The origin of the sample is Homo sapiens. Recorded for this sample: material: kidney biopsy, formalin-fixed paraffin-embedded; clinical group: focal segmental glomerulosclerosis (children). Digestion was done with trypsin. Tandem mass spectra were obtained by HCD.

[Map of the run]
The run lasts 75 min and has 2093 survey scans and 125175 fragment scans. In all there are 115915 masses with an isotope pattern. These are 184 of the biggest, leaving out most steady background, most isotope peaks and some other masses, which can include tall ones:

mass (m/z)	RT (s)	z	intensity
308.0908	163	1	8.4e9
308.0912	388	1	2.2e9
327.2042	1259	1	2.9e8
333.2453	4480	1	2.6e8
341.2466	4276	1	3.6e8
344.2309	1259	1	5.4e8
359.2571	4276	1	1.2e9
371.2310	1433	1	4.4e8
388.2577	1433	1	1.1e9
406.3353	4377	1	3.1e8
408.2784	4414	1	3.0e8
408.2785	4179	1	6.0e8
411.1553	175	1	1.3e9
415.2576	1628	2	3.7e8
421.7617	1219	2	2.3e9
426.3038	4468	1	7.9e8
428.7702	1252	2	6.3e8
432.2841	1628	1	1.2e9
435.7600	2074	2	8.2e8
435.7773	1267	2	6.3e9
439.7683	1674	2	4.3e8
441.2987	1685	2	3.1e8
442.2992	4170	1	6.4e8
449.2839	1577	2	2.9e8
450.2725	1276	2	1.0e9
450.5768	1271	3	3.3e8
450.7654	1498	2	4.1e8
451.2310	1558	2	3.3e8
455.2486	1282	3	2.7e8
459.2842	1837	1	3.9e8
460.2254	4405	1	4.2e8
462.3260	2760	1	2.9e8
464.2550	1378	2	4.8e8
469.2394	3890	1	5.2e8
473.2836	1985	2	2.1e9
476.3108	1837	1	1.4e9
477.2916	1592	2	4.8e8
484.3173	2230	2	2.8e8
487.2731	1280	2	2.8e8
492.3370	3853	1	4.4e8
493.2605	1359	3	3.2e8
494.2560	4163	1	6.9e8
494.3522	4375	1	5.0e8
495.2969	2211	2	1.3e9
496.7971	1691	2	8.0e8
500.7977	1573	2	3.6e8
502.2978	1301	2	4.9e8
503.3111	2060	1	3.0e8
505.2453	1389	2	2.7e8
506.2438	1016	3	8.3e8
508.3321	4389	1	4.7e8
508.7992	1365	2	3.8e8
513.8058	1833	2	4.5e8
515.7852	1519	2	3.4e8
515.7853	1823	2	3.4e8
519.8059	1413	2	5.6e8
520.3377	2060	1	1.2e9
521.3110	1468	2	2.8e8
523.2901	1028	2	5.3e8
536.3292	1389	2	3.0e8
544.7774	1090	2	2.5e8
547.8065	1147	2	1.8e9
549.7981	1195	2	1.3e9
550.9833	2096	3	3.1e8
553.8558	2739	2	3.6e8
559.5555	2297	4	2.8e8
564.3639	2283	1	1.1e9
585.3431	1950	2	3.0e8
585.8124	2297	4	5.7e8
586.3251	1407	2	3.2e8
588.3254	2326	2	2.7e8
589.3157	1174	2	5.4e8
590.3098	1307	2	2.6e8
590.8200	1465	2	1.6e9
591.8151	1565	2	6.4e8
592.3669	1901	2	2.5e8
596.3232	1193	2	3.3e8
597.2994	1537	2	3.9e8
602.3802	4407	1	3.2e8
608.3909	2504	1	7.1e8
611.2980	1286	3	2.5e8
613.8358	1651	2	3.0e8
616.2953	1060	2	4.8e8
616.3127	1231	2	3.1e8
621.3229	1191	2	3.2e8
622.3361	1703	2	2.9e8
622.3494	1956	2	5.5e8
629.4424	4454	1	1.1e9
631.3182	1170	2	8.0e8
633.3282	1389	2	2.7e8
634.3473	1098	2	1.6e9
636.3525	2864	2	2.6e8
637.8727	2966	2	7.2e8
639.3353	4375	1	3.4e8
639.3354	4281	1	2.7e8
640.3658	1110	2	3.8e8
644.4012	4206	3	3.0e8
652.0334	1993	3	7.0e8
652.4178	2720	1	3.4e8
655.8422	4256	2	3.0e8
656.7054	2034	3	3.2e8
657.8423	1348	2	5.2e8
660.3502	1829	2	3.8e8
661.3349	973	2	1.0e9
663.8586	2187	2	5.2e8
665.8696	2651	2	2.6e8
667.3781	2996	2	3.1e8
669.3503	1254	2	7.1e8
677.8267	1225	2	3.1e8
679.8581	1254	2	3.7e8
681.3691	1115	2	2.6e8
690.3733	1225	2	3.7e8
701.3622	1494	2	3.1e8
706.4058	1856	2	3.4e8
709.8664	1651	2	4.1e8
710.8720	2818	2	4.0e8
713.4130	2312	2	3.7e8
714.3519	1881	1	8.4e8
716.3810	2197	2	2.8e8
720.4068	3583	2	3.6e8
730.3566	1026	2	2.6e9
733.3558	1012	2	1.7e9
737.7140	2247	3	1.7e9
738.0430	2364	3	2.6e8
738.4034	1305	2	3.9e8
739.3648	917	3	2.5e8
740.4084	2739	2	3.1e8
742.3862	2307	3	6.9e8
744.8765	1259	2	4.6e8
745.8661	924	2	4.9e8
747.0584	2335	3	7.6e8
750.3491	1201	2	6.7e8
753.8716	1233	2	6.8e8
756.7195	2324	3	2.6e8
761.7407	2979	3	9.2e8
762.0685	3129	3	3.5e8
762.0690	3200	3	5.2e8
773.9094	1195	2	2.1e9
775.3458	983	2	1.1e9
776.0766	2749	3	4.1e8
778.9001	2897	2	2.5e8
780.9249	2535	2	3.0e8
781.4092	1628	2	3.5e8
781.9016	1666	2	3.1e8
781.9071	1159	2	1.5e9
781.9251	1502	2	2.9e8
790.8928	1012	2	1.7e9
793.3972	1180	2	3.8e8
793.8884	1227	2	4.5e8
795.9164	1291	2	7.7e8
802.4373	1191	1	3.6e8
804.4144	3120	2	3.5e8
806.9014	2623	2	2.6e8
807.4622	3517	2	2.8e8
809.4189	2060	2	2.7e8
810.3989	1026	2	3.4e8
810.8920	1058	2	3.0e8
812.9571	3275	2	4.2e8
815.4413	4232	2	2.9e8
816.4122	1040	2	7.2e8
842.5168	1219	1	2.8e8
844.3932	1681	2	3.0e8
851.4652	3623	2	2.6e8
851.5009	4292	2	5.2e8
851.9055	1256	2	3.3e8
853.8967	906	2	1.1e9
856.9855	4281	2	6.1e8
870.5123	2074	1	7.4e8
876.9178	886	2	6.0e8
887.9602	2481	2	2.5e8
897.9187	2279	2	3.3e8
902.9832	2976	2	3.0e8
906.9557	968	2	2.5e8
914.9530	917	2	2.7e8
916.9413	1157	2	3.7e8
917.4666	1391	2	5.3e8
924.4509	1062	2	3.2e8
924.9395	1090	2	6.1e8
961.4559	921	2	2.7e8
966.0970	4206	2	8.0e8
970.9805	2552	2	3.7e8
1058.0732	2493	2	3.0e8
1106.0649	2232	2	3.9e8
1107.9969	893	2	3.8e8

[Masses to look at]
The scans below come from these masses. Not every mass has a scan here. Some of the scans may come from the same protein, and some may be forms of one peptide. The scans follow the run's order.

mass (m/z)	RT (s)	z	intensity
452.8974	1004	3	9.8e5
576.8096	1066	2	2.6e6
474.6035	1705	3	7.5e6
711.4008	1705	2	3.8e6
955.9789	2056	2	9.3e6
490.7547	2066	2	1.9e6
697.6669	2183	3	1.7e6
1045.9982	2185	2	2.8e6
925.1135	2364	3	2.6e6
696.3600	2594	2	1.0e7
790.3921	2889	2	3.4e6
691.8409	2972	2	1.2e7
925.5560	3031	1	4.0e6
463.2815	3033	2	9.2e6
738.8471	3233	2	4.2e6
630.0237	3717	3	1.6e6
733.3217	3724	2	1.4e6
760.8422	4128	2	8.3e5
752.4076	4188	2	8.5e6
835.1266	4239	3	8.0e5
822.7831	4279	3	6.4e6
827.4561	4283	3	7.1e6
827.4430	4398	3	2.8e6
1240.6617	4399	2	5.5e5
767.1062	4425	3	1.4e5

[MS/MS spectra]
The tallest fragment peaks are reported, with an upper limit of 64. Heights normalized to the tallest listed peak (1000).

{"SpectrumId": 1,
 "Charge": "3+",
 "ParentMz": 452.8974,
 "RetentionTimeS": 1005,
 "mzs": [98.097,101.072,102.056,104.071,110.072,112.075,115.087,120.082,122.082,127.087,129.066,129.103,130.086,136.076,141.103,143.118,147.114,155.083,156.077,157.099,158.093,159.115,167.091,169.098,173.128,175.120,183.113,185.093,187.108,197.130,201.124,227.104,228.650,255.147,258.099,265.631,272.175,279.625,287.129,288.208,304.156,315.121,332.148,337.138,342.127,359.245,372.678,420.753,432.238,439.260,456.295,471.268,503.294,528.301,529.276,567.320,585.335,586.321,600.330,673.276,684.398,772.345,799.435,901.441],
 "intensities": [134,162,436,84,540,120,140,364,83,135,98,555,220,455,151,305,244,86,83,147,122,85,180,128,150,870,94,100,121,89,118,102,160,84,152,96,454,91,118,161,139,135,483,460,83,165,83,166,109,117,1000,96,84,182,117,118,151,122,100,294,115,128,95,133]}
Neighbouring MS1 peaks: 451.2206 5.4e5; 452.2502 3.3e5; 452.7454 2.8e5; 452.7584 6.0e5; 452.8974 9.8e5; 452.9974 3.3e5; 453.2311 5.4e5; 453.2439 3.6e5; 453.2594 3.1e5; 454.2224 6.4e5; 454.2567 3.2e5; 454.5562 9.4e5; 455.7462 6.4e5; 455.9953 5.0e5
Marked peaks: 175.12 y1, 288.21 y2, 359.25 y3, 456.30 y4, 228.65 y4++, 585.34 y5, 684.40 y6, 799.44 y7, 332.15 b2, 279.63 b4++, 673.28 b5, 337.14 b5++, 772.35 b6, 158.09 y1-NH3, 439.26 y4-NH3, 567.32 y5-H2O, 304.16 a2, 141.10 int. PA-CO, 169.10 int. PA, 227.10 int. PE, 102.06 immonium E, 110.07 immonium H
Candidates:
1) HH[+57.0215]PEDVEPALR | 0.40
2) H[+57.0215]HPEDVEPALR | 0.25
3) [+57.0215]-HHPEDVEPALR | 0.10
4) none of these | 0.25
From: Aldo-keto reductase family 1 member A1 (AKR1A1, P14550), if the peptide is right

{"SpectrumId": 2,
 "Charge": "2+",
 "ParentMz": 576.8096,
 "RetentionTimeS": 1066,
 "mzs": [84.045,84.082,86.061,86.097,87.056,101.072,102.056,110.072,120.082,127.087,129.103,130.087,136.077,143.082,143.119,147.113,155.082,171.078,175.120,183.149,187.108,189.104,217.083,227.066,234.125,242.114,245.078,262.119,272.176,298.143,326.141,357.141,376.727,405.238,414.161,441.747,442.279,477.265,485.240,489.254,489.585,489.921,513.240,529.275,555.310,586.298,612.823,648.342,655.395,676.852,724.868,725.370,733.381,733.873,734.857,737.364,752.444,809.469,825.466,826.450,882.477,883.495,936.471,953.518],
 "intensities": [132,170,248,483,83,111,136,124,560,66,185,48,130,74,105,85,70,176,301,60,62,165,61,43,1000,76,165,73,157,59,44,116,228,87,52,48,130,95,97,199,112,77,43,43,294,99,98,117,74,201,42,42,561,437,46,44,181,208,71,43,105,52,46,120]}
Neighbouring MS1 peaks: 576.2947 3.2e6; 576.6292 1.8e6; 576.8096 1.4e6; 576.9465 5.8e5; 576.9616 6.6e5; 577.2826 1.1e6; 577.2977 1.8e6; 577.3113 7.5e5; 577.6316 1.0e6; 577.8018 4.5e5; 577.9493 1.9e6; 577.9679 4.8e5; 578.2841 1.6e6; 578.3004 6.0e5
Marked peaks: 175.12 y1, 272.18 y2, 442.28 y4, 655.40 y6, 752.44 y7, 376.73 y7++, 809.47 y8, 405.24 y8++, 245.08 b2, 227.07 b2-H2O, 326.14 b3-H2O, 102.06 a1, 217.08 a2, 84.05 immonium E-H2O
Candidates:
1) EDVGPGK[+27.9949]AVPR | 0.90
From: Aldo-keto reductase family 1 member A1 (AKR1A1, P14550)

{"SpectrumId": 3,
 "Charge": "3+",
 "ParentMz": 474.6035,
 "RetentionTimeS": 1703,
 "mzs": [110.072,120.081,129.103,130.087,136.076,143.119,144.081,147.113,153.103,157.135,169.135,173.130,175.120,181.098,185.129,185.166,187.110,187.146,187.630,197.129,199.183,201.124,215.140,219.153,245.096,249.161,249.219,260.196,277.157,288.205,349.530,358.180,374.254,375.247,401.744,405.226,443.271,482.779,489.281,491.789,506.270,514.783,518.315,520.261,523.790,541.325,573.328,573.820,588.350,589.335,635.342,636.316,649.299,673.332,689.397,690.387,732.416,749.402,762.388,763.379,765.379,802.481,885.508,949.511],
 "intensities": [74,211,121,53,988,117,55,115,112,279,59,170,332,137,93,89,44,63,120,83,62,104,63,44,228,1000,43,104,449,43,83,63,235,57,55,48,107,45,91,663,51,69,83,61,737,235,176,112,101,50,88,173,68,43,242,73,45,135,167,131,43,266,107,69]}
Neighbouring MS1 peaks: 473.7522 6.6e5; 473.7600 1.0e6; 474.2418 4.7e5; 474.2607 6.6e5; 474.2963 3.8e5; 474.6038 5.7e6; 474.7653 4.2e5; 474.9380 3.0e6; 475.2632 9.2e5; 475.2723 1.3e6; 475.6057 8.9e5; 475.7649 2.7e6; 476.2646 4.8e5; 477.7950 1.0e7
Marked peaks: 175.12 y1, 374.25 y3, 187.63 y3++, 489.28 y4, 588.35 y5, 689.40 y6, 802.48 y7, 401.74 y7++, 949.51 y8, 523.79 y9++, 349.53 y9+++, 573.33 y10++, 277.16 b2, 491.79 y9-CH4SO++, 514.78 y9-H2O++, 541.33 y10-CH4SO++, 249.16 a2, 169.14 int. VP-CO, 173.13 int. TV-CO, 187.15 int. LT-CO, 197.13 int. VP, 201.12 int. TV, 215.14 int. LT, 245.10 int. PM[+15.9949], 358.18 int. PM[+15.9949]L, 136.08 immonium Y
Candidates:
1) YIVPM[+15.9949]LTVDGK[+14.0157]R | 0.80
2) YIVP[+15.9949]MLTVDGK[+14.0157]R | 0.05
From: Aldo-keto reductase family 1 member A1 (AKR1A1, P14550)

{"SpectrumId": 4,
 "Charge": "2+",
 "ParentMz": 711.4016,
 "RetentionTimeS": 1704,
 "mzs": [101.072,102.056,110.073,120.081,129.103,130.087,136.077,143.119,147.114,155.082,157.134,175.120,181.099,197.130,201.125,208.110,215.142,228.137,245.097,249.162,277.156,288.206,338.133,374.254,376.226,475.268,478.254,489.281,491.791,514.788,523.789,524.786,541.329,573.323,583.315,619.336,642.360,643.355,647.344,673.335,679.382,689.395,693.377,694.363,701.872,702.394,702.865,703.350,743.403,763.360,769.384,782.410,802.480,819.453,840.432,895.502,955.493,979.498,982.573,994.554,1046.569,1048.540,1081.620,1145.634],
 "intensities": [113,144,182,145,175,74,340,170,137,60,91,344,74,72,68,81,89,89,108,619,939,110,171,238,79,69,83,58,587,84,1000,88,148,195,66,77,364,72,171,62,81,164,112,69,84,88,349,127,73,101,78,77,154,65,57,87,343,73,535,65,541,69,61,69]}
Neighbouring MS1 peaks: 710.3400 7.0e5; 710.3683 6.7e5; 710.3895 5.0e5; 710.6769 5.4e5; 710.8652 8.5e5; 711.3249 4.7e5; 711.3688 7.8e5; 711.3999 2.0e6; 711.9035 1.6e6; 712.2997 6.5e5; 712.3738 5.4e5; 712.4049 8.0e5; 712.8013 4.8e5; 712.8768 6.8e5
Marked peaks: 175.12 y1, 374.25 y3, 489.28 y4, 689.40 y6, 802.48 y7, 475.27 y8++, 1046.57 y9, 523.79 y9++, 1145.63 y10, 573.32 y10++, 277.16 b2, 376.23 b3, 1048.54 b9, 982.57 y9-CH4SO, 491.79 y9-CH4SO++, 514.79 y9-H2O++, 249.16 a2, 702.39 precursor-H2O++, 197.13 int. VP, 201.13 int. TV, 215.14 int. LT, 245.10 int. PM[+15.9949], 136.08 immonium Y
Candidates:
1) YIVPM[+15.9949]LTVDGK[+14.0157]R | 0.80
2) YIVP[+15.9949]MLTVDGK[+14.0157]R | 0.05
From: Aldo-keto reductase family 1 member A1 (AKR1A1, P14550)

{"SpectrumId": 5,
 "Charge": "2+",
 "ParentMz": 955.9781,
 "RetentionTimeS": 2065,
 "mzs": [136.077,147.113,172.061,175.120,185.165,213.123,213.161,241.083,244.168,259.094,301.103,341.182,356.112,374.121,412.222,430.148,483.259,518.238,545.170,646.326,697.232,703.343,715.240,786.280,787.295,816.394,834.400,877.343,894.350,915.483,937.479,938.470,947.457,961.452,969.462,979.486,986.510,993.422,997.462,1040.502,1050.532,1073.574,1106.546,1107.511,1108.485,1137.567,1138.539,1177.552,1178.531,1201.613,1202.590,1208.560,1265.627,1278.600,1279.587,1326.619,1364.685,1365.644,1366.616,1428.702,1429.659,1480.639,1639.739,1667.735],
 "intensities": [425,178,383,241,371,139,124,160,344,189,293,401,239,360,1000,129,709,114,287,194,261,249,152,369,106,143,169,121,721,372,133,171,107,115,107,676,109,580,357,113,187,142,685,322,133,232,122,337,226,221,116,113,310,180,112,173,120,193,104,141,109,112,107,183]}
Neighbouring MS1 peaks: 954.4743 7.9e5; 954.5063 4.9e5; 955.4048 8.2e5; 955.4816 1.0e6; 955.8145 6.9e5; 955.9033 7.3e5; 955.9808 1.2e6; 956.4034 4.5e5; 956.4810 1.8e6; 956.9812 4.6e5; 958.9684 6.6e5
Marked peaks: 175.12 y1, 979.49 y9, 1050.53 y10, 1137.57 y11, 1265.63 y13, 1428.70 y14, 213.12 b2, 341.18 b3, 412.22 b4, 483.26 b5, 646.33 b6, 703.34 b7, 1364.69 y14-CH4SO, 947.46 precursor-NH3++, 136.08 immonium Y
Candidates:
1) [+27.9949]-ALQAAYGASAPSM[+15.9949]TSATLR | 0.80
2) [+27.9949]-ALQAAYGASAP[+15.9949]SMTSATLR | 0.10
From: Aldo-keto reductase family 7 member A3 (AKR7A3, O95154)

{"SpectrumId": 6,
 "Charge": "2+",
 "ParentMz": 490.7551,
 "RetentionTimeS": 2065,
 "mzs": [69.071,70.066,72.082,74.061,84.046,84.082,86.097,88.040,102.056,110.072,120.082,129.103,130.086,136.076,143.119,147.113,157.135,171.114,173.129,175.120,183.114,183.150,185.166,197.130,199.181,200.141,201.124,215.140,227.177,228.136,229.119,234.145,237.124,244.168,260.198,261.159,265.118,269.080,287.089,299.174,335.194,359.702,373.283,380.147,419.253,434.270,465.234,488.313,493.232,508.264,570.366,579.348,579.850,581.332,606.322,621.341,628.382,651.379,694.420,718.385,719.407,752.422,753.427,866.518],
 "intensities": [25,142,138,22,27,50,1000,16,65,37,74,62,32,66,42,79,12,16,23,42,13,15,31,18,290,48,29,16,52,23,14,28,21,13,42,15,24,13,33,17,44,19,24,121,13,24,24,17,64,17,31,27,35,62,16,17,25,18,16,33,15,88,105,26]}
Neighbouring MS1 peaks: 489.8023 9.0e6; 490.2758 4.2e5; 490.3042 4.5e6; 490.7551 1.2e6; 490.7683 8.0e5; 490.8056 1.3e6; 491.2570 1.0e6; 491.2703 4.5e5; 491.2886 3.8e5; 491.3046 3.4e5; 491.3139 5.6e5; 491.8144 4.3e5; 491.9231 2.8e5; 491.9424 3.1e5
Marked peaks: 147.11 y1, 234.15 y2, 335.19 y3, 581.33 y5, 694.42 y6, 287.09 b2, 129.10 y1-H2O, 130.09 y1-NH3, 269.08 b2-H2O, 173.13 int. VT-CO, 183.11 int. VT-H2O, 201.12 int. VT, 261.16 int. LF, 72.08 immonium V, 74.06 immonium T, 84.05 immonium E-H2O, 84.08 immonium K-NH3, 86.10 immonium L/I, 102.06 immonium E, 120.08 immonium F
Candidates:
1) [+27.9949]-EELFVTSK | 0.70
2) none of these | 0.30
From: Aldo-keto reductase family 1 member A1 (AKR1A1, P14550), if the peptide is right

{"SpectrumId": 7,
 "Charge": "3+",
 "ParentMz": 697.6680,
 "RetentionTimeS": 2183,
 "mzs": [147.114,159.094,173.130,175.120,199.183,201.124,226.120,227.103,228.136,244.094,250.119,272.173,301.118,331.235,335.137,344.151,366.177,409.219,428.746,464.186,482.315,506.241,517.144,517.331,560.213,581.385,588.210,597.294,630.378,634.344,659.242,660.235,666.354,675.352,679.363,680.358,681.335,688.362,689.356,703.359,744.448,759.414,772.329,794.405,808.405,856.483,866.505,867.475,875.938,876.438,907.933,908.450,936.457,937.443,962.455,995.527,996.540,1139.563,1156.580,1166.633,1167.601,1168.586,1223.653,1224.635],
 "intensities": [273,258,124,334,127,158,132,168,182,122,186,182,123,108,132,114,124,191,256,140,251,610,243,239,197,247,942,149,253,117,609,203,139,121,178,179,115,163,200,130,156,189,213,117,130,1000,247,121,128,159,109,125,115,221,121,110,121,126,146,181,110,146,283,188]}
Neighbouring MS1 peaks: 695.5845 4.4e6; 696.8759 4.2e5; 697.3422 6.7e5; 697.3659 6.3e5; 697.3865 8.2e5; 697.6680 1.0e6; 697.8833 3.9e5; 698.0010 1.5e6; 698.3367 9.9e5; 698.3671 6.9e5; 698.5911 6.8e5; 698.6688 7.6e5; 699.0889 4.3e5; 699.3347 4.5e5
Marked peaks: 147.11 y1, 331.24 y3, 630.38 y6, 759.41 y7, 856.48 y8, 428.75 y8++, 1156.58 y11, 366.18 b3, 588.21 b5, 659.24 b6, 772.33 b7, 1139.56 y11-NH3, 560.21 a5, 335.14 int. YGN
Candidates:
1) HIDC[+47.9847]AAIYGNEPEIGEALK | 0.85
2) none of these | 0.15
From: Aldo-keto reductase family 1 member A1 (AKR1A1, P14550)

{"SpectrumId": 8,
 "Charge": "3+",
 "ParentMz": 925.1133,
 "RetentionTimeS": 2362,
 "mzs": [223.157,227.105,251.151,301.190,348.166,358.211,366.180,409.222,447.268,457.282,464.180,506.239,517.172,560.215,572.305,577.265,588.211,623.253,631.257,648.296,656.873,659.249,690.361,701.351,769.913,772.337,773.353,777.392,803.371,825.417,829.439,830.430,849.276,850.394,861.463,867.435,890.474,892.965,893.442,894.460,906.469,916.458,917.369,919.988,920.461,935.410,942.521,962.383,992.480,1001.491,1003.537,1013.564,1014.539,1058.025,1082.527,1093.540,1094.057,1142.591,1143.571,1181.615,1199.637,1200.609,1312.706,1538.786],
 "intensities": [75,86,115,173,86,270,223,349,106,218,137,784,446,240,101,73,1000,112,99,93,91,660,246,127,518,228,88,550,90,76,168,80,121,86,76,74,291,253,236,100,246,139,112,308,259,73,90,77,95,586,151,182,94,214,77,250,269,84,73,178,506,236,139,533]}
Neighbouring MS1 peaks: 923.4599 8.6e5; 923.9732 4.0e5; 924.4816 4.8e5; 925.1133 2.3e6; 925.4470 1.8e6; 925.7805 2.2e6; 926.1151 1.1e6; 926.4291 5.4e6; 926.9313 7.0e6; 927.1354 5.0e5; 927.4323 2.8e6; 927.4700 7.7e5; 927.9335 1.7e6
Compared with scan 7, the neutral mass is about 682.34 Da heavier. Shared peaks include scan 7's b3, b5, b6 and b7. Moved by the same mass, divided by the ion's charge: scan 7's y1 to 829.44 (y8 here), y3 to 1013.56 (y10 here), y6 to 1312.71 (y13 here), y8 to 1538.79 (y15 here), y8++ to 769.91 (y15++ here).
Marked peaks: 301.19 y3, 358.21 y4, 457.28 y5, 572.31 y6, 701.35 y7, 829.44 y8, 942.52 y9, 1013.56 y10, 1142.59 y11, 1199.64 y12, 1312.71 y13, 1538.79 y15, 769.91 y15++, 1001.49 y19++, 1058.03 y20++, 1093.54 y21++, 251.15 b2, 366.18 b3, 517.17 b4, 588.21 b5, 659.25 b6, 772.34 b7, 935.41 b8, 1181.62 y12-H2O, 825.42 y16-H2O++, 992.48 y19-H2O++, 348.17 b3-H2O, 917.37 b8-H2O, 223.16 a2, 560.22 a5, 631.26 a6, 227.11 int. EP, 464.18 int. YGNE
Candidates:
1) HIDC[+47.9847]AAIYGNEPEIGEALKEDVGPGK | 0.90
From: Aldo-keto reductase family 1 member A1 (AKR1A1, P14550)

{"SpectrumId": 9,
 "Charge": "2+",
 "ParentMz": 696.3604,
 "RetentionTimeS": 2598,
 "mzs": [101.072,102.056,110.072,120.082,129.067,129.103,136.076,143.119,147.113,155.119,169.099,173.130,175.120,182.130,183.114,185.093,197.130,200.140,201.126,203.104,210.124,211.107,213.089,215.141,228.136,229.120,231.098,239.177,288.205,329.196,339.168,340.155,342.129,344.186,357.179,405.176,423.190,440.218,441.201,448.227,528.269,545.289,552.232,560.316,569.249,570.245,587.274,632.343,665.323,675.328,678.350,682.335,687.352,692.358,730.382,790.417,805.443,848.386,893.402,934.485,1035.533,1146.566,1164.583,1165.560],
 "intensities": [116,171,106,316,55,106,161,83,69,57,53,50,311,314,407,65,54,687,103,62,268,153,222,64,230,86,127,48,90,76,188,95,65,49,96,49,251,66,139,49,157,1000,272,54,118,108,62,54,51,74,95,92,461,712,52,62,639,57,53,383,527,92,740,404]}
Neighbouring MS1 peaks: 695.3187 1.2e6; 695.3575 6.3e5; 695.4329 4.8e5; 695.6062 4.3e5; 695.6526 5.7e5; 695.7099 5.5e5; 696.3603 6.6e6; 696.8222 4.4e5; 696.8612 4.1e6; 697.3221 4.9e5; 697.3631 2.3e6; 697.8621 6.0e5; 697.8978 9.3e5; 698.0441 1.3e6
Marked peaks: 175.12 y1, 288.21 y2, 545.29 y4, 692.36 y5, 805.44 y6, 934.49 y7, 1035.53 y8, 1164.58 y9, 228.14 b2, 357.18 b3, 587.27 b5, 675.33 y5-NH3, 1146.57 y9-H2O, 210.12 b2-H2O, 211.11 b2-NH3, 339.17 b3-H2O, 340.16 b3-NH3, 440.22 b4-H2O, 441.20 b4-NH3, 570.25 b5-NH3, 101.07 a1, 200.14 a2, 687.35 precursor-H2O++, 201.13 int. VE-CO, 203.10 int. ET-CO, 213.09 int. ET-H2O, 229.12 int. VE, 231.10 int. ET, 344.19 int. TEL, 102.06 immonium E, 120.08 immonium F
Candidates:
1) QVETELFPC[+57.0215]LR | 0.99
From: Aldo-keto reductase family 7 member A3 (AKR7A3, O95154) (or a close relative)

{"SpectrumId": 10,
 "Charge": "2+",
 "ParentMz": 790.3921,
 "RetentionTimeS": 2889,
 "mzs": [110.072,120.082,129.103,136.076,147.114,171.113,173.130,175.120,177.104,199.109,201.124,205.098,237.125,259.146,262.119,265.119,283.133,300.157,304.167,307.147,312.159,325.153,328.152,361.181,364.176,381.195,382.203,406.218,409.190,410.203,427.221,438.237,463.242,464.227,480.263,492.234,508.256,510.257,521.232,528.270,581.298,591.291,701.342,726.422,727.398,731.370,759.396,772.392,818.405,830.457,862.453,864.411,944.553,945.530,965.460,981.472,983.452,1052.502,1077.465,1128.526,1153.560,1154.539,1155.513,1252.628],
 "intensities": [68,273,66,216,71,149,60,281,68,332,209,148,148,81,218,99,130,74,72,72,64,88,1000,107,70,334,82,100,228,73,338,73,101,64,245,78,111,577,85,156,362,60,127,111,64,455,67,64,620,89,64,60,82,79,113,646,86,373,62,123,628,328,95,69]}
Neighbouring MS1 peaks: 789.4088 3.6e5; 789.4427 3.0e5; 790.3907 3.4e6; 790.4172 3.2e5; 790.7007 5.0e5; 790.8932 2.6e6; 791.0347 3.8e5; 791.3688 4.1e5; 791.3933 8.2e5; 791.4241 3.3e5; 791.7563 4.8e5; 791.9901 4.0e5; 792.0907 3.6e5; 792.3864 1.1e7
Marked peaks: 175.12 y1, 521.23 y5, 731.37 y7, 818.41 y8, 981.47 y9, 1052.50 y10, 1153.56 y11, 1252.63 y12, 199.11 b2, 328.15 b3, 427.22 b4, 528.27 b5, 510.26 b5-H2O, 581.30 b6-H2O, 171.11 a2, 300.16 a3, 173.13 int. VT-CO, 201.12 int. VT, 136.08 immonium Y
Candidates:
1) [+27.9949]-GLEVTAYSPLGSSDR | 0.90
From: Aldo-keto reductase family 1 member A1 (AKR1A1, P14550)

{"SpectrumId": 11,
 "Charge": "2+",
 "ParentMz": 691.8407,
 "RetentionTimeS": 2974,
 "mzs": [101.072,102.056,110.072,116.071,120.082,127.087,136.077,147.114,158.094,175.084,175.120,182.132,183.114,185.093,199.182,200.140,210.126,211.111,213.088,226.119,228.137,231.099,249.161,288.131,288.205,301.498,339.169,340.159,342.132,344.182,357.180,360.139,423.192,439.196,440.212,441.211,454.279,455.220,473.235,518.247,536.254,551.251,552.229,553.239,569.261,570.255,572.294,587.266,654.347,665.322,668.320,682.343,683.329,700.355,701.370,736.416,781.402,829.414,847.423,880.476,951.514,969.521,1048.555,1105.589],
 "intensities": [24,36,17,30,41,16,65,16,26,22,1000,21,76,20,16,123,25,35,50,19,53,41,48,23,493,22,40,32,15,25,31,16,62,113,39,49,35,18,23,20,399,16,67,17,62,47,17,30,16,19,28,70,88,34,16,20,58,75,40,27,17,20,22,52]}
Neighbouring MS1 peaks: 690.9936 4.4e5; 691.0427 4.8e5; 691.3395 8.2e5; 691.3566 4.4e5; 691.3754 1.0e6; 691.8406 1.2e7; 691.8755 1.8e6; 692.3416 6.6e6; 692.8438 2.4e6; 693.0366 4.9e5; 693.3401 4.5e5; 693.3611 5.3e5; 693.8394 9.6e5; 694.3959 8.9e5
Relative to scan 9, this peptide measures about 9.04 Da lighter. Recurring here: that scan's b2, b3, b5, y1 and y2. Shifted by that mass: scan 9's y4 to 536.25, y5 to 683.33.
Marked peaks: 175.12 y1, 288.21 y2, 439.20 y3, 536.25 y4, 683.33 y5, 228.14 b2, 357.18 b3, 587.27 b5, 700.36 b6, 847.42 b7, 158.09 y1-NH3, 210.13 b2-H2O, 211.11 b2-NH3, 339.17 b3-H2O, 440.21 b4-H2O, 569.26 b5-H2O, 682.34 b6-H2O, 829.41 b7-H2O, 101.07 a1, 200.14 a2, 213.09 int. ET-H2O, 231.10 int. ET, 344.18 int. TEL, 102.06 immonium E, 120.08 immonium F
Candidates:
1) QVETELFPC[+47.9847]LR | 0.90
From: Aldo-keto reductase family 7 member A3 (AKR7A3, O95154) (or a close relative)

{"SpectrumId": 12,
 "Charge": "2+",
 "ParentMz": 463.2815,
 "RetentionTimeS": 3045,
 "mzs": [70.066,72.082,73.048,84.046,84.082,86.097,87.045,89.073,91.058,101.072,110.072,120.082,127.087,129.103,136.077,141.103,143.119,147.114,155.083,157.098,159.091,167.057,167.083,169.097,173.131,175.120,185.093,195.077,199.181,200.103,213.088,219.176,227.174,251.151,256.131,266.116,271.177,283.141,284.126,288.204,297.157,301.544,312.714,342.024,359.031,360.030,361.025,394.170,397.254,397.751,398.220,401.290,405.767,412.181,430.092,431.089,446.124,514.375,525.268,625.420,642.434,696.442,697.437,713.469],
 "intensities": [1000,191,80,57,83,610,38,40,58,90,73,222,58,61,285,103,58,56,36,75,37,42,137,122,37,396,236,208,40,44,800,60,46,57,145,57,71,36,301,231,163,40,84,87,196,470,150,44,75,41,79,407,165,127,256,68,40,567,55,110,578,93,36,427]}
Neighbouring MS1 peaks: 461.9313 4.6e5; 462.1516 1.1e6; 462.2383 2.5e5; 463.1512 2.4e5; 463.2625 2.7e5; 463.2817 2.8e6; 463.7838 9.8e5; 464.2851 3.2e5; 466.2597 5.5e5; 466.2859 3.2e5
Marked peaks: 175.12 y1, 288.20 y2, 401.29 y3, 514.38 y4, 642.43 y5, 713.47 y6, 405.77 y7++, 213.09 b2, 284.13 b3, 412.18 b4, 525.27 b5, 271.18 y2-NH3, 696.44 y6-NH3, 397.25 y7-NH3++, 195.08 b2-H2O, 266.12 b3-H2O, 394.17 b4-H2O, 185.09 a2, 256.13 a3, 141.10 int. PA-CO, 169.10 int. PA, 200.10 int. AQ, 297.16 int. PAQ, 70.07 immonium P, 84.05 immonium Q-NH3, 86.10 immonium L/I, 101.07 immonium Q
Candidates:
1) [+27.9949]-SPAQILLR | 0.85
2) none of these | 0.15
From: Aldo-keto reductase family 1 member A1 (AKR1A1, P14550) (or a close relative)

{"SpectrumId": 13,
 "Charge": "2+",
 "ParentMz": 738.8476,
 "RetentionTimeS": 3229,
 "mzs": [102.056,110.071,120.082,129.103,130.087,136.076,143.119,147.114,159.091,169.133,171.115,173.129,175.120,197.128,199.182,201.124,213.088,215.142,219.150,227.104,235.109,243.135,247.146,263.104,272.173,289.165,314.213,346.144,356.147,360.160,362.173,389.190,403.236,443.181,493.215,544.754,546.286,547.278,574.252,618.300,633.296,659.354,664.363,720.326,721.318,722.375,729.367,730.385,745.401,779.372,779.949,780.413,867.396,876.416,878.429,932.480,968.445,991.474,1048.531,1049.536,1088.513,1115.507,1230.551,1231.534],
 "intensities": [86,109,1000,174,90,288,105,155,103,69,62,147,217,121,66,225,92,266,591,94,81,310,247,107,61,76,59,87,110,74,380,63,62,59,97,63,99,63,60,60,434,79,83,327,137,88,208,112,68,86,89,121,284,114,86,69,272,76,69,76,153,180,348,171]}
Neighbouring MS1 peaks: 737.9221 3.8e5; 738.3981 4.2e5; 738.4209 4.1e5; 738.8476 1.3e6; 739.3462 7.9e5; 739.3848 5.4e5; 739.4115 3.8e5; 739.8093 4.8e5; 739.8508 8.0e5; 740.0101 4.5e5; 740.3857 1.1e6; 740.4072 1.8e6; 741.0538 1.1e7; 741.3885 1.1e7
Marked peaks: 147.11 y1, 633.30 y5, 720.33 y6, 867.40 y7, 968.45 y8, 1115.51 y9, 1230.55 y10, 247.15 b2, 362.17 b3, 129.10 y1-H2O, 130.09 y1-NH3, 389.19 y3-H2O, 219.15 a2, 227.10 int. PE, 235.11 int. FS, 263.10 int. FD, 356.15 int. PEE, 443.18 int. SPEE, 102.06 immonium E, 120.08 immonium F
Candidates:
1) VFDFTFSPEEMK | 0.99
From: Aldo-keto reductase family 1 member A1 (AKR1A1, P14550)

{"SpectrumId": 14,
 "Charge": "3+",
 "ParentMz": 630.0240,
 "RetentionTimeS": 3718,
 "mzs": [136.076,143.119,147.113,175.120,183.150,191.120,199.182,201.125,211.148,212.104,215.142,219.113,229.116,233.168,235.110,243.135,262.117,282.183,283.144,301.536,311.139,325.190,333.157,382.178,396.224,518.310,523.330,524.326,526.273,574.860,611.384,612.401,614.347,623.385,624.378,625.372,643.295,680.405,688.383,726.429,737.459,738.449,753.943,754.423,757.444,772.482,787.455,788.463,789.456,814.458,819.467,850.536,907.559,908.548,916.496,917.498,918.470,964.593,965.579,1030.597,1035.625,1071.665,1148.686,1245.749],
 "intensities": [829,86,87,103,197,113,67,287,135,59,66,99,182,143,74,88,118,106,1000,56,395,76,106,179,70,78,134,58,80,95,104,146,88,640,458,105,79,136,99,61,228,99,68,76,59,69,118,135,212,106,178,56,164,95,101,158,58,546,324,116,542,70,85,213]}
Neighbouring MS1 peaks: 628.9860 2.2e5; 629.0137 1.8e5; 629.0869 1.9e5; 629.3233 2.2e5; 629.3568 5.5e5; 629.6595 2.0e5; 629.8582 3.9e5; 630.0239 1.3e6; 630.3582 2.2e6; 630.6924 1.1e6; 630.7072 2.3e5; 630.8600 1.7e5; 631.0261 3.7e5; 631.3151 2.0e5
Marked peaks: 147.11 y1, 523.33 y4, 624.38 y5, 737.46 y6, 850.54 y7, 907.56 y8, 964.59 y9, 1035.63 y10, 518.31 y10++, 1148.69 y11, 574.86 y11++, 1245.75 y12, 623.39 y12++, 680.41 y13++, 753.94 y14++, 789.46 y15++, 311.14 b2, 382.18 b3, 643.30 b5, 283.14 a2, 191.12 int. AF-CO, 212.10 int. NP, 215.14 int. LT, 219.11 int. AF, 235.11 int. YA, 282.18 int. PLA, 325.19 int. NPL, 333.16 int. AFN, 396.22 int. NPLA, 136.08 immonium Y
Candidates:
1) FYAFNPLAGGLLTGK[+28.0313]YK | 0.85
2) none of these | 0.15
From: Aldo-keto reductase family 7 member A3 (AKR7A3, O95154)

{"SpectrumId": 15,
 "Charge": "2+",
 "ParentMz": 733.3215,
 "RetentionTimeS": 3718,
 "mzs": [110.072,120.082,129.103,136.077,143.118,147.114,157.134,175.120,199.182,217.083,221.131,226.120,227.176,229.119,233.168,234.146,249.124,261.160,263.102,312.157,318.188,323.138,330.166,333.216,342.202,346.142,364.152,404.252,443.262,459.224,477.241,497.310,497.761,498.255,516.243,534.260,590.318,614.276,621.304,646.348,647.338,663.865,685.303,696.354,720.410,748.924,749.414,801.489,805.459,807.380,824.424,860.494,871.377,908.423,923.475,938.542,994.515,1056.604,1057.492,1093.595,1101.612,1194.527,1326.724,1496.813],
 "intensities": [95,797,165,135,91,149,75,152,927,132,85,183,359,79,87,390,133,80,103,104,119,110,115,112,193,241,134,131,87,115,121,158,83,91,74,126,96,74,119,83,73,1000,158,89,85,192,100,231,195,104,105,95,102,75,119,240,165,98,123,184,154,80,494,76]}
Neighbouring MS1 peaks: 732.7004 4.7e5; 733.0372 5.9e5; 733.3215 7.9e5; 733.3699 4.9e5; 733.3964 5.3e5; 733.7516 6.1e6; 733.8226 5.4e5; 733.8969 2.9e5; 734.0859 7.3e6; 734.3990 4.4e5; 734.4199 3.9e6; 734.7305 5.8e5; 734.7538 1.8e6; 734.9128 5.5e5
Marked peaks: 175.12 y1, 685.30 y5, 871.38 y6, 323.14 b2, 807.38 y6-CH4SO, 908.42 y7-CH4SO, 120.08 immonium F, 136.08 immonium Y
Candidates:
1) [+27.9949]-FFGNTWAEM[+15.9949]YR | 0.40
2) none of these | 0.60
From: Aldo-keto reductase family 7 member A3 (AKR7A3, O95154), if the peptide is right

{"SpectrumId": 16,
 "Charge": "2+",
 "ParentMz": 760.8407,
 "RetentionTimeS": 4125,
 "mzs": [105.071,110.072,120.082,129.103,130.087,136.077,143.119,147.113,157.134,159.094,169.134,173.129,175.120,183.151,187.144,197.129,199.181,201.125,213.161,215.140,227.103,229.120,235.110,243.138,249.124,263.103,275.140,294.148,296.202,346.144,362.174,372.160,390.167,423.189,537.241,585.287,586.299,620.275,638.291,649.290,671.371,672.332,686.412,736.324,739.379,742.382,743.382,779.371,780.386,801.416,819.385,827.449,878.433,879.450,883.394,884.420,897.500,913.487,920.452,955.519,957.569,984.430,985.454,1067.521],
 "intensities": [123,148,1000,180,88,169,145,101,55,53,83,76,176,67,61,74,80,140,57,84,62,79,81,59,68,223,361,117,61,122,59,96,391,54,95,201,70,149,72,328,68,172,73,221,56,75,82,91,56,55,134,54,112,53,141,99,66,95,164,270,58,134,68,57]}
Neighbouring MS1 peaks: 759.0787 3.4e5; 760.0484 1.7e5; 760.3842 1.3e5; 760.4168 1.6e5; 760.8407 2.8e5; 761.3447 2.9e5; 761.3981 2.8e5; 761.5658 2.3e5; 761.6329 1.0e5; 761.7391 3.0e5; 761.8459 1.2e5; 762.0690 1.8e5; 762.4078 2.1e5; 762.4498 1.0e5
Marked peaks: 147.11 y1, 294.15 y2, 423.19 y3, 649.29 y5, 736.32 y6, 883.39 y7, 984.43 y8, 275.14 b2, 390.17 b3, 537.24 b4, 638.29 b5, 129.10 y1-H2O, 130.09 y1-NH3, 585.29 y5-CH4SO, 372.16 b3-H2O, 620.28 b5-H2O, 362.17 a3, 227.10 int. PE, 235.11 int. FS, 249.12 int. FT, 263.10 int. FD, 120.08 immonium F
Candidates:
1) [+27.9949]-VFDFTFSPEEM[+15.9949]K | 0.85
2) none of these | 0.15
From: Aldo-keto reductase family 1 member A1 (AKR1A1, P14550)

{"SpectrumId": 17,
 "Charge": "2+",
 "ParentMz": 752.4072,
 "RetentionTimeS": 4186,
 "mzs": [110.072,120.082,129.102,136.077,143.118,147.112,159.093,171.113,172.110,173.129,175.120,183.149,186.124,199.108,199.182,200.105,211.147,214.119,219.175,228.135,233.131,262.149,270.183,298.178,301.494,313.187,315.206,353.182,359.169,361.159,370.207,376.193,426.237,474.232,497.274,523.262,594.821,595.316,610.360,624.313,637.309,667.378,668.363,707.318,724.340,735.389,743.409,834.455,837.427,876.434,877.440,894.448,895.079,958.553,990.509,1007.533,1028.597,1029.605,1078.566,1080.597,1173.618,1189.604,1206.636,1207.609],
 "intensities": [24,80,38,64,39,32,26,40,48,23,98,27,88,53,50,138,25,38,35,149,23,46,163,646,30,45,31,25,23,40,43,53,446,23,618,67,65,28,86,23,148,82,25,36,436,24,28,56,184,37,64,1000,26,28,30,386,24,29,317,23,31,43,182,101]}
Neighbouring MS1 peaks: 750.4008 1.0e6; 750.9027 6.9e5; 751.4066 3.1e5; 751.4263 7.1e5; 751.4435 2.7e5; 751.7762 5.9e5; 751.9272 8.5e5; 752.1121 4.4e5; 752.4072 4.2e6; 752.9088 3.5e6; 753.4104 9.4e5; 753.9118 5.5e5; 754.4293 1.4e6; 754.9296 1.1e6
Marked peaks: 175.12 y1, 262.15 y2, 376.19 y3, 523.26 y4, 637.31 y5, 724.34 y6, 837.43 y7, 894.45 y8, 1007.53 y9, 1078.57 y10, 1206.64 y11, 199.11 b2, 298.18 b3, 426.24 b4, 497.27 b5, 610.36 b6, 667.38 b7, 359.17 y3-NH3, 707.32 y6-NH3, 876.43 y8-H2O, 990.51 y9-NH3, 1189.60 y11-NH3, 171.11 a2, 270.18 a3, 172.11 int. QA-CO, 200.11 int. QA, 228.14 int. VQ, 313.19 int. QAL, 370.21 int. QALG, 120.08 immonium F
Candidates:
1) [+27.9949]-GLVQALGLSNFNSR | 0.90
From: Aldo-keto reductase family 1 member A1 (AKR1A1, P14550)

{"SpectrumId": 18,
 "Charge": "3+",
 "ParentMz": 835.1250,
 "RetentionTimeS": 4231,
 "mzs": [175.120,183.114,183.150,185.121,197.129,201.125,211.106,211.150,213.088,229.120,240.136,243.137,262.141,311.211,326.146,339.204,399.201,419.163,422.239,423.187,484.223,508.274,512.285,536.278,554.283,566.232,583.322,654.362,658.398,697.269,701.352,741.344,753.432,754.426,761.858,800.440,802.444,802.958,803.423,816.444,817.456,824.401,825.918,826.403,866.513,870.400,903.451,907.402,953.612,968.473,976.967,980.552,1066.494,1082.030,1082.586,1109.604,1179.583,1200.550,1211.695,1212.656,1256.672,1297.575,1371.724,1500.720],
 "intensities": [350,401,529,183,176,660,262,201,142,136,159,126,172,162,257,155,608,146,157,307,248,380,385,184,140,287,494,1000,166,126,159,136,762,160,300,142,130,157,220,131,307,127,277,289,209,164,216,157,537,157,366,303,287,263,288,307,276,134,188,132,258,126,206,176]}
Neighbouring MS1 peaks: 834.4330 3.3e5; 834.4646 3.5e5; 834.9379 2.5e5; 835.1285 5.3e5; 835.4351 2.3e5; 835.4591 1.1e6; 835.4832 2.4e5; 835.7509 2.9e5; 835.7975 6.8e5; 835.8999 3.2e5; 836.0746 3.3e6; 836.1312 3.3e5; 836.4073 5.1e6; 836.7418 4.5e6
Marked peaks: 953.61 y9, 1211.70 y11, 741.34 b6, 484.22 b8++, 1066.49 b9, 1179.58 b10, 824.40 b14++
Candidates:
1) AWRDPDEPVLLEEPVVLALAE[+14.0157]K | 0.25
2) AWRDPDEPVLLEEPVVLALAEK[+14.0157] | 0.05
3) none of these | 0.70
From: Aldo-keto reductase family 1 member A1 (AKR1A1, P14550), if the peptide is right

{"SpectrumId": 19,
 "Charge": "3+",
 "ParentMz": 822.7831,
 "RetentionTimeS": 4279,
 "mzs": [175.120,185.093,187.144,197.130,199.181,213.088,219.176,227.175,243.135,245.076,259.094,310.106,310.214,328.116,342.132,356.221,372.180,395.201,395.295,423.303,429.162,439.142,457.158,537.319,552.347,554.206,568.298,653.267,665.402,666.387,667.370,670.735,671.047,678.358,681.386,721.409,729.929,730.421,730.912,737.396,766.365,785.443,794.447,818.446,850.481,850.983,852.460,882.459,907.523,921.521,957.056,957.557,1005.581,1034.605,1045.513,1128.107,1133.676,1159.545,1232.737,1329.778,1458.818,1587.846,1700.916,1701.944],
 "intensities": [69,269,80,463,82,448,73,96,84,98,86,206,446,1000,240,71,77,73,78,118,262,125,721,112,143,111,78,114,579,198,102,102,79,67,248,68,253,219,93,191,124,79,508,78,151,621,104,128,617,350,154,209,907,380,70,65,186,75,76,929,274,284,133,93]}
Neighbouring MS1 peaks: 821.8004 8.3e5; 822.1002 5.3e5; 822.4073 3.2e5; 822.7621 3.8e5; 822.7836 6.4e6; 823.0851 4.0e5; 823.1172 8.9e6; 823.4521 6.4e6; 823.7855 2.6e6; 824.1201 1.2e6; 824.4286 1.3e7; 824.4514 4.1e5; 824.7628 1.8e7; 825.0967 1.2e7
Marked peaks: 175.12 y1, 395.20 y3, 537.32 y4, 737.40 y6, 850.48 y7, 921.52 y8, 1034.61 y9, 1133.68 y10, 1232.74 y11, 1329.78 y12, 665.40 y12++, 1458.82 y13, 729.93 y13++, 1587.85 y14, 794.45 y14++, 850.98 y15++, 907.52 y16++, 957.06 y17++, 1005.58 y18++, 213.09 b2, 328.12 b3, 457.16 b4, 554.21 b5, 653.27 b6, 766.37 b7, 721.41 y13-NH3++, 785.44 y14-H2O++, 310.11 b3-H2O, 439.14 b4-H2O, 185.09 a2, 429.16 a4, 197.13 int. PV, 199.18 int. LL-CO, 227.18 int. LL, 243.14 int. LE, 245.08 int. DE, 259.09 int. EE, 310.21 int. PVL, 342.13 int. PDE, 356.22 int. LLE, 372.18 int. LEE, 681.39 int. PVLLEE, 957.56 y17++ 13C
Candidates:
1) DPDEPVLLEEPVVLALAEK[+14.0157]YGR | 0.85
2) none of these | 0.15
From: Aldo-keto reductase family 1 member A1 (AKR1A1, P14550)

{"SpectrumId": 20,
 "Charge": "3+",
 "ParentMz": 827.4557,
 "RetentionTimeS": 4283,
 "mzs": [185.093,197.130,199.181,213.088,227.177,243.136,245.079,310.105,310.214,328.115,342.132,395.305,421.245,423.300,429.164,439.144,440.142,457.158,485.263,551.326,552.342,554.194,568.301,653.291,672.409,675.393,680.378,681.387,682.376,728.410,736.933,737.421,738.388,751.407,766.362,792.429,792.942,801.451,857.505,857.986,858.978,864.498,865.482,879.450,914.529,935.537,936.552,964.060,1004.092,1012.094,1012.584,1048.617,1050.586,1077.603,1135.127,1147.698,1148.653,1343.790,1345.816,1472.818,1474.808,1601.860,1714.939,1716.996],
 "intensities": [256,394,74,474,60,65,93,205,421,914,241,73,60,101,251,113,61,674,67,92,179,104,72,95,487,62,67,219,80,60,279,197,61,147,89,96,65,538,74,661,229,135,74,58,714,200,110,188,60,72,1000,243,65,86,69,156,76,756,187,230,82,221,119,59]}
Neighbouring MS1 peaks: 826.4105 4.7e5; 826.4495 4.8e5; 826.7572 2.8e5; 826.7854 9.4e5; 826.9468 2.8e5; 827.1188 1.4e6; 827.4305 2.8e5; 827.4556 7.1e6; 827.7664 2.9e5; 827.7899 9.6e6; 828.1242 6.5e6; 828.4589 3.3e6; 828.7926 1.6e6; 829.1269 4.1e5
Compared with scan 19, the neutral mass is about 14.02 Da heavier. Shared peaks include scan 19's b2, b3, b4 and b7. Shifted by that mass: scan 19's y4 to 551.33, y6 to 751.41, y7 to 864.50, y8 to 935.54, y9 to 1048.62.
Marked peaks: 551.33 y4, 680.38 y5, 751.41 y6, 864.50 y7, 935.54 y8, 1048.62 y9, 1147.70 y10, 1343.79 y12, 672.41 y12++, 1472.82 y13, 736.93 y13++, 1601.86 y14, 801.45 y14++, 857.99 y15++, 914.53 y16++, 964.06 y17++, 1012.58 y18++, 213.09 b2, 328.12 b3, 457.16 b4, 653.29 b6, 766.36 b7, 879.45 b8, 728.41 y13-NH3++, 792.43 y14-H2O++, 792.94 y14-NH3++, 1004.09 y18-NH3++, 310.11 b3-H2O, 439.14 b4-H2O, 185.09 a2, 429.16 a4, 197.13 int. PV, 199.18 int. LL-CO, 227.18 int. LL, 243.14 int. LE, 245.08 int. DE, 310.21 int. PVL, 342.13 int. PDE, 423.30 int. PVLL, 485.26 int. LLEE, 552.34 int. PVLLE, 681.39 int. PVLLEE
Candidates:
1) DPDEPVLLEEPVVLALAEK[+28.0313]YGR | 0.85
2) none of these | 0.15
From: Aldo-keto reductase family 1 member A1 (AKR1A1, P14550)

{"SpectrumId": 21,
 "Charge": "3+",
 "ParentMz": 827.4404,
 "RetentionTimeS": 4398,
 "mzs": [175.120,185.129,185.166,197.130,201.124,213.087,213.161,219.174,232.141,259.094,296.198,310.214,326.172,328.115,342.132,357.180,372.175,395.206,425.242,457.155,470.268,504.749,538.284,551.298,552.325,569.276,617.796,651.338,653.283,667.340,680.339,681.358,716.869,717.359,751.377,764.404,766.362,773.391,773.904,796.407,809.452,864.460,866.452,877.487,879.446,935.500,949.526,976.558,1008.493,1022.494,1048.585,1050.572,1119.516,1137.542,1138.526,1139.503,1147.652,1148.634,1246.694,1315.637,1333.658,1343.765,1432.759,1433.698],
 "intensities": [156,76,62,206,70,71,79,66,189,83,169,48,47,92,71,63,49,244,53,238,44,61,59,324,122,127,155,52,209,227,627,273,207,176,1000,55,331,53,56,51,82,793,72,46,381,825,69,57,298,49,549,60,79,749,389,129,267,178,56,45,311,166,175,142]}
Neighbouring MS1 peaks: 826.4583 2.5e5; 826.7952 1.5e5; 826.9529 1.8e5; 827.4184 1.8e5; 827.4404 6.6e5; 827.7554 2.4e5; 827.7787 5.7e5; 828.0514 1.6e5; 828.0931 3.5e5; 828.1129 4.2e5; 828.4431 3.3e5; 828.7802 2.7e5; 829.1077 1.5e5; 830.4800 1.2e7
The same precursor as scan 20, but 2 min later. A modification may sit on another residue here, which would move the fragments between the two sites. The peaks in common include that scan's b2, b3, b4, b6, b7, b8 and y12.
Marked peaks: 175.12 y1, 232.14 y2, 395.21 y3, 551.30 y4, 680.34 y5, 751.38 y6, 864.46 y7, 935.50 y8, 1048.59 y9, 1147.65 y10, 1343.77 y12, 213.09 b2, 328.12 b3, 457.16 b4, 653.28 b6, 766.36 b7, 879.45 b8, 1008.49 b9, 1137.54 b10, 1333.66 b12, 1119.52 b10-H2O, 1315.64 b12-H2O, 185.13 int. LA, 185.17 int. VL-CO, 197.13 int. PV, 213.16 int. VL, 259.09 int. EE, 296.20 int. PVV, 310.21 int. PVL, 326.17 int. EPV, 342.13 int. PDE, 357.18 int. AEK[+27.9949], 372.18 int. LEE, 425.24 int. EPVV, 651.34 int. PDEPVL
Candidates:
1) DPDEPVLLEEPVVLALAEK[+27.9949]YGR | 0.80
2) PDDEPVLLEEPVVLALAEK[+27.9949]YGR | 0.10
From: Aldo-keto reductase family 1 member A1 (AKR1A1, P14550), if the peptide is right

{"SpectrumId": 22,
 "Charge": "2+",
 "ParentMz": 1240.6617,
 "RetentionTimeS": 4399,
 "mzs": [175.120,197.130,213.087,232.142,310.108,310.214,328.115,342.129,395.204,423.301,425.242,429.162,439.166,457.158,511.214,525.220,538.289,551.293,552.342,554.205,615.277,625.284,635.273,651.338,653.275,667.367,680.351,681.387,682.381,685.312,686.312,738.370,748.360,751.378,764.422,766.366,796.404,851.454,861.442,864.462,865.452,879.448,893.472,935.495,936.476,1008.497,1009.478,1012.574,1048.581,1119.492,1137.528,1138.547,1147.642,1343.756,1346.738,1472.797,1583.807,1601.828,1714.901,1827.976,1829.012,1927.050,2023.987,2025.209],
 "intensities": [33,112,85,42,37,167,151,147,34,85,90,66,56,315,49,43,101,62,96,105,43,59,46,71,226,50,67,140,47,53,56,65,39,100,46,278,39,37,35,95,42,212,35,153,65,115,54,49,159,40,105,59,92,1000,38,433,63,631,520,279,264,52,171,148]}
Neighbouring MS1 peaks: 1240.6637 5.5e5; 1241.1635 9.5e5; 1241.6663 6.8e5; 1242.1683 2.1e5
Same neutral mass as scan 20, in a different charge state, but 2 min later. A modification may sit on another residue here, which would move the fragments between the two sites. Shared peaks include that scan's b3, b4, b6, b7, b8, y13, y14 and y18++.
Marked peaks: 175.12 y1, 232.14 y2, 395.20 y3, 551.29 y4, 751.38 y6, 864.46 y7, 935.50 y8, 1048.58 y9, 1147.64 y10, 1343.76 y12, 1472.80 y13, 1601.83 y14, 1012.57 y18++, 213.09 b2, 328.12 b3, 457.16 b4, 554.21 b5, 653.28 b6, 766.37 b7, 879.45 b8, 1008.50 b9, 1137.53 b10, 310.11 b3-H2O, 635.27 b6-H2O, 748.36 b7-H2O, 861.44 b8-H2O, 429.16 a4, 625.28 a6, 738.37 a7, 851.45 a8, 197.13 int. PV, 310.21 int. PVL, 342.13 int. PDE, 423.30 int. PVLL, 425.24 int. EPVV, 552.34 int. PVLLE, 651.34 int. PDEPVL, 681.39 int. PVLLEE
Candidates:
1) DPDEPVLLEEPVVLALAEK[+27.9949]YGR | 0.90
From: Aldo-keto reductase family 1 member A1 (AKR1A1, P14550)

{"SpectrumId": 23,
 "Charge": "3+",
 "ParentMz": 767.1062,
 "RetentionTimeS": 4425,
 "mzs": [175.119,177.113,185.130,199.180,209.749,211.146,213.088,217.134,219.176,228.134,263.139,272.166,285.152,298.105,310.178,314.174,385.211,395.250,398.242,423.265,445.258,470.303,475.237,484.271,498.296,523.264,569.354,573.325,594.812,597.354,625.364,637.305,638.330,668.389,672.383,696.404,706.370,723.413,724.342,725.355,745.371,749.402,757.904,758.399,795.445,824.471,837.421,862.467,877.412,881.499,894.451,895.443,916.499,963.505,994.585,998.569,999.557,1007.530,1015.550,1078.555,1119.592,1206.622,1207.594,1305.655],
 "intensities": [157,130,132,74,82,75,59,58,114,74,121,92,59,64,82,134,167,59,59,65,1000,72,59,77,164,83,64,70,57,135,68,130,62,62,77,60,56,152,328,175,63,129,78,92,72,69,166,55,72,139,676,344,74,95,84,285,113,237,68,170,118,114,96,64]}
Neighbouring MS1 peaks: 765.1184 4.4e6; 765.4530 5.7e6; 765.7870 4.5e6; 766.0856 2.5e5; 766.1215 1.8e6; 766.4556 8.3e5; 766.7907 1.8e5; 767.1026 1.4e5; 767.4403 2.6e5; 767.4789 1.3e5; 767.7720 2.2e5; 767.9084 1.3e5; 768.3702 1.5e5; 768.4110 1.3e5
Against scan 17, this peptide measures about 795.50 Da heavier. Recurring here: that scan's y4, y5, y6, y7, y8, y9, y10 and y11. Shifted by that mass: that scan's b2 to 994.59 (b10 here).
Marked peaks: 175.12 y1, 523.26 y4, 637.31 y5, 724.34 y6, 837.42 y7, 894.45 y8, 1007.53 y9, 1078.56 y10, 1206.62 y11, 185.13 b2, 314.17 b3, 385.21 b4, 498.30 b5, 597.35 b6, 668.39 b7, 824.47 b8, 881.50 b9, 994.59 b10, 877.41 y8-NH3, 594.81 y11-H2O++, 723.41 b15-NH3++, 228.13 int. AK[+27.9949], 398.24 int. AK[+27.9949]GL
Candidates:
1) ALEALVAK[+27.9949]GLVQALGLSNFNSR | 0.90
From: Aldo-keto reductase family 1 member A1 (AKR1A1, P14550)

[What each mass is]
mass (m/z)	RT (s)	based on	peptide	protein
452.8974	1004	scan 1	HH[+57.0215]PEDVEPALR (only a guess)	AKR1A1, if the peptide is right
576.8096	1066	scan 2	EDVGPGK[+27.9949]AVPR	AKR1A1
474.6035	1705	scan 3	YIVPM[+15.9949]LTVDGK[+14.0157]R (site uncertain)	AKR1A1
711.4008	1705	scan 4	YIVPM[+15.9949]LTVDGK[+14.0157]R (site uncertain)	AKR1A1
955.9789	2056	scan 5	[+27.9949]-ALQAAYGASAPSM[+15.9949]TSATLR (site uncertain)	AKR7A3
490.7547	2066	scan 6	[+27.9949]-EELFVTSK (uncertain)	AKR1A1, if the peptide is right
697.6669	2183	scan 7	HIDC[+47.9847]AAIYGNEPEIGEALK	AKR1A1
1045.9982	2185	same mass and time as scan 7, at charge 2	HIDC[+47.9847]AAIYGNEPEIGEALK	AKR1A1
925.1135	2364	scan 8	HIDC[+47.9847]AAIYGNEPEIGEALKEDVGPGK	AKR1A1
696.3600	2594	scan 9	QVETELFPC[+57.0215]LR	AKR7A3 (or a close relative)
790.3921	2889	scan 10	[+27.9949]-GLEVTAYSPLGSSDR	AKR1A1
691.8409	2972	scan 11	QVETELFPC[+47.9847]LR	AKR7A3 (or a close relative)
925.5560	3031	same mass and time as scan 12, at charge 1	[+27.9949]-SPAQILLR	AKR1A1 (or a close relative)
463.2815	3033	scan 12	[+27.9949]-SPAQILLR	AKR1A1 (or a close relative)
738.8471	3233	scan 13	VFDFTFSPEEMK	AKR1A1
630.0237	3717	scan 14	FYAFNPLAGGLLTGK[+28.0313]YK	AKR7A3
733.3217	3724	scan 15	[+27.9949]-FFGNTWAEM[+15.9949]YR (only a guess)	AKR7A3, if the peptide is right
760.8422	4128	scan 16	[+27.9949]-VFDFTFSPEEM[+15.9949]K	AKR1A1
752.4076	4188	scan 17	[+27.9949]-GLVQALGLSNFNSR	AKR1A1
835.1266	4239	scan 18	AWRDPDEPVLLEEPVVLALAE[+14.0157]K (only a guess)	AKR1A1, if the peptide is right
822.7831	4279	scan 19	DPDEPVLLEEPVVLALAEK[+14.0157]YGR	AKR1A1
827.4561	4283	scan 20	DPDEPVLLEEPVVLALAEK[+28.0313]YGR	AKR1A1
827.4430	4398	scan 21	DPDEPVLLEEPVVLALAEK[+27.9949]YGR (uncertain)	AKR1A1, if the peptide is right
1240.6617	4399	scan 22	DPDEPVLLEEPVVLALAEK[+27.9949]YGR	AKR1A1
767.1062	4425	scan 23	ALEALVAK[+27.9949]GLVQALGLSNFNSR	AKR1A1

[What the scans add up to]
- Scans 2, 3, 4, 7, 8, 10, 12, 13, 16, 17, 19, 20, 22 and 23: 10 peptides of Aldo-keto reductase family 1 member A1 (AKR1A1, P14550). These scans cover residues 43-72, 146-167, 204-218, 222-251, 276-287 and 298-309 of its 325 residues. 1 of the peptides could also come from a close relative. Scans 1, 6, 18 and 21 may belong here too.
- Scans 5, 9, 11 and 14: 3 peptides of Aldo-keto reductase family 7 member A3 (AKR7A3, O95154). These scans cover residues 178-188, 194-210 and 251-269 of its 331 residues. 1 of the peptides could also come from a close relative. Scan 15 may belong here too.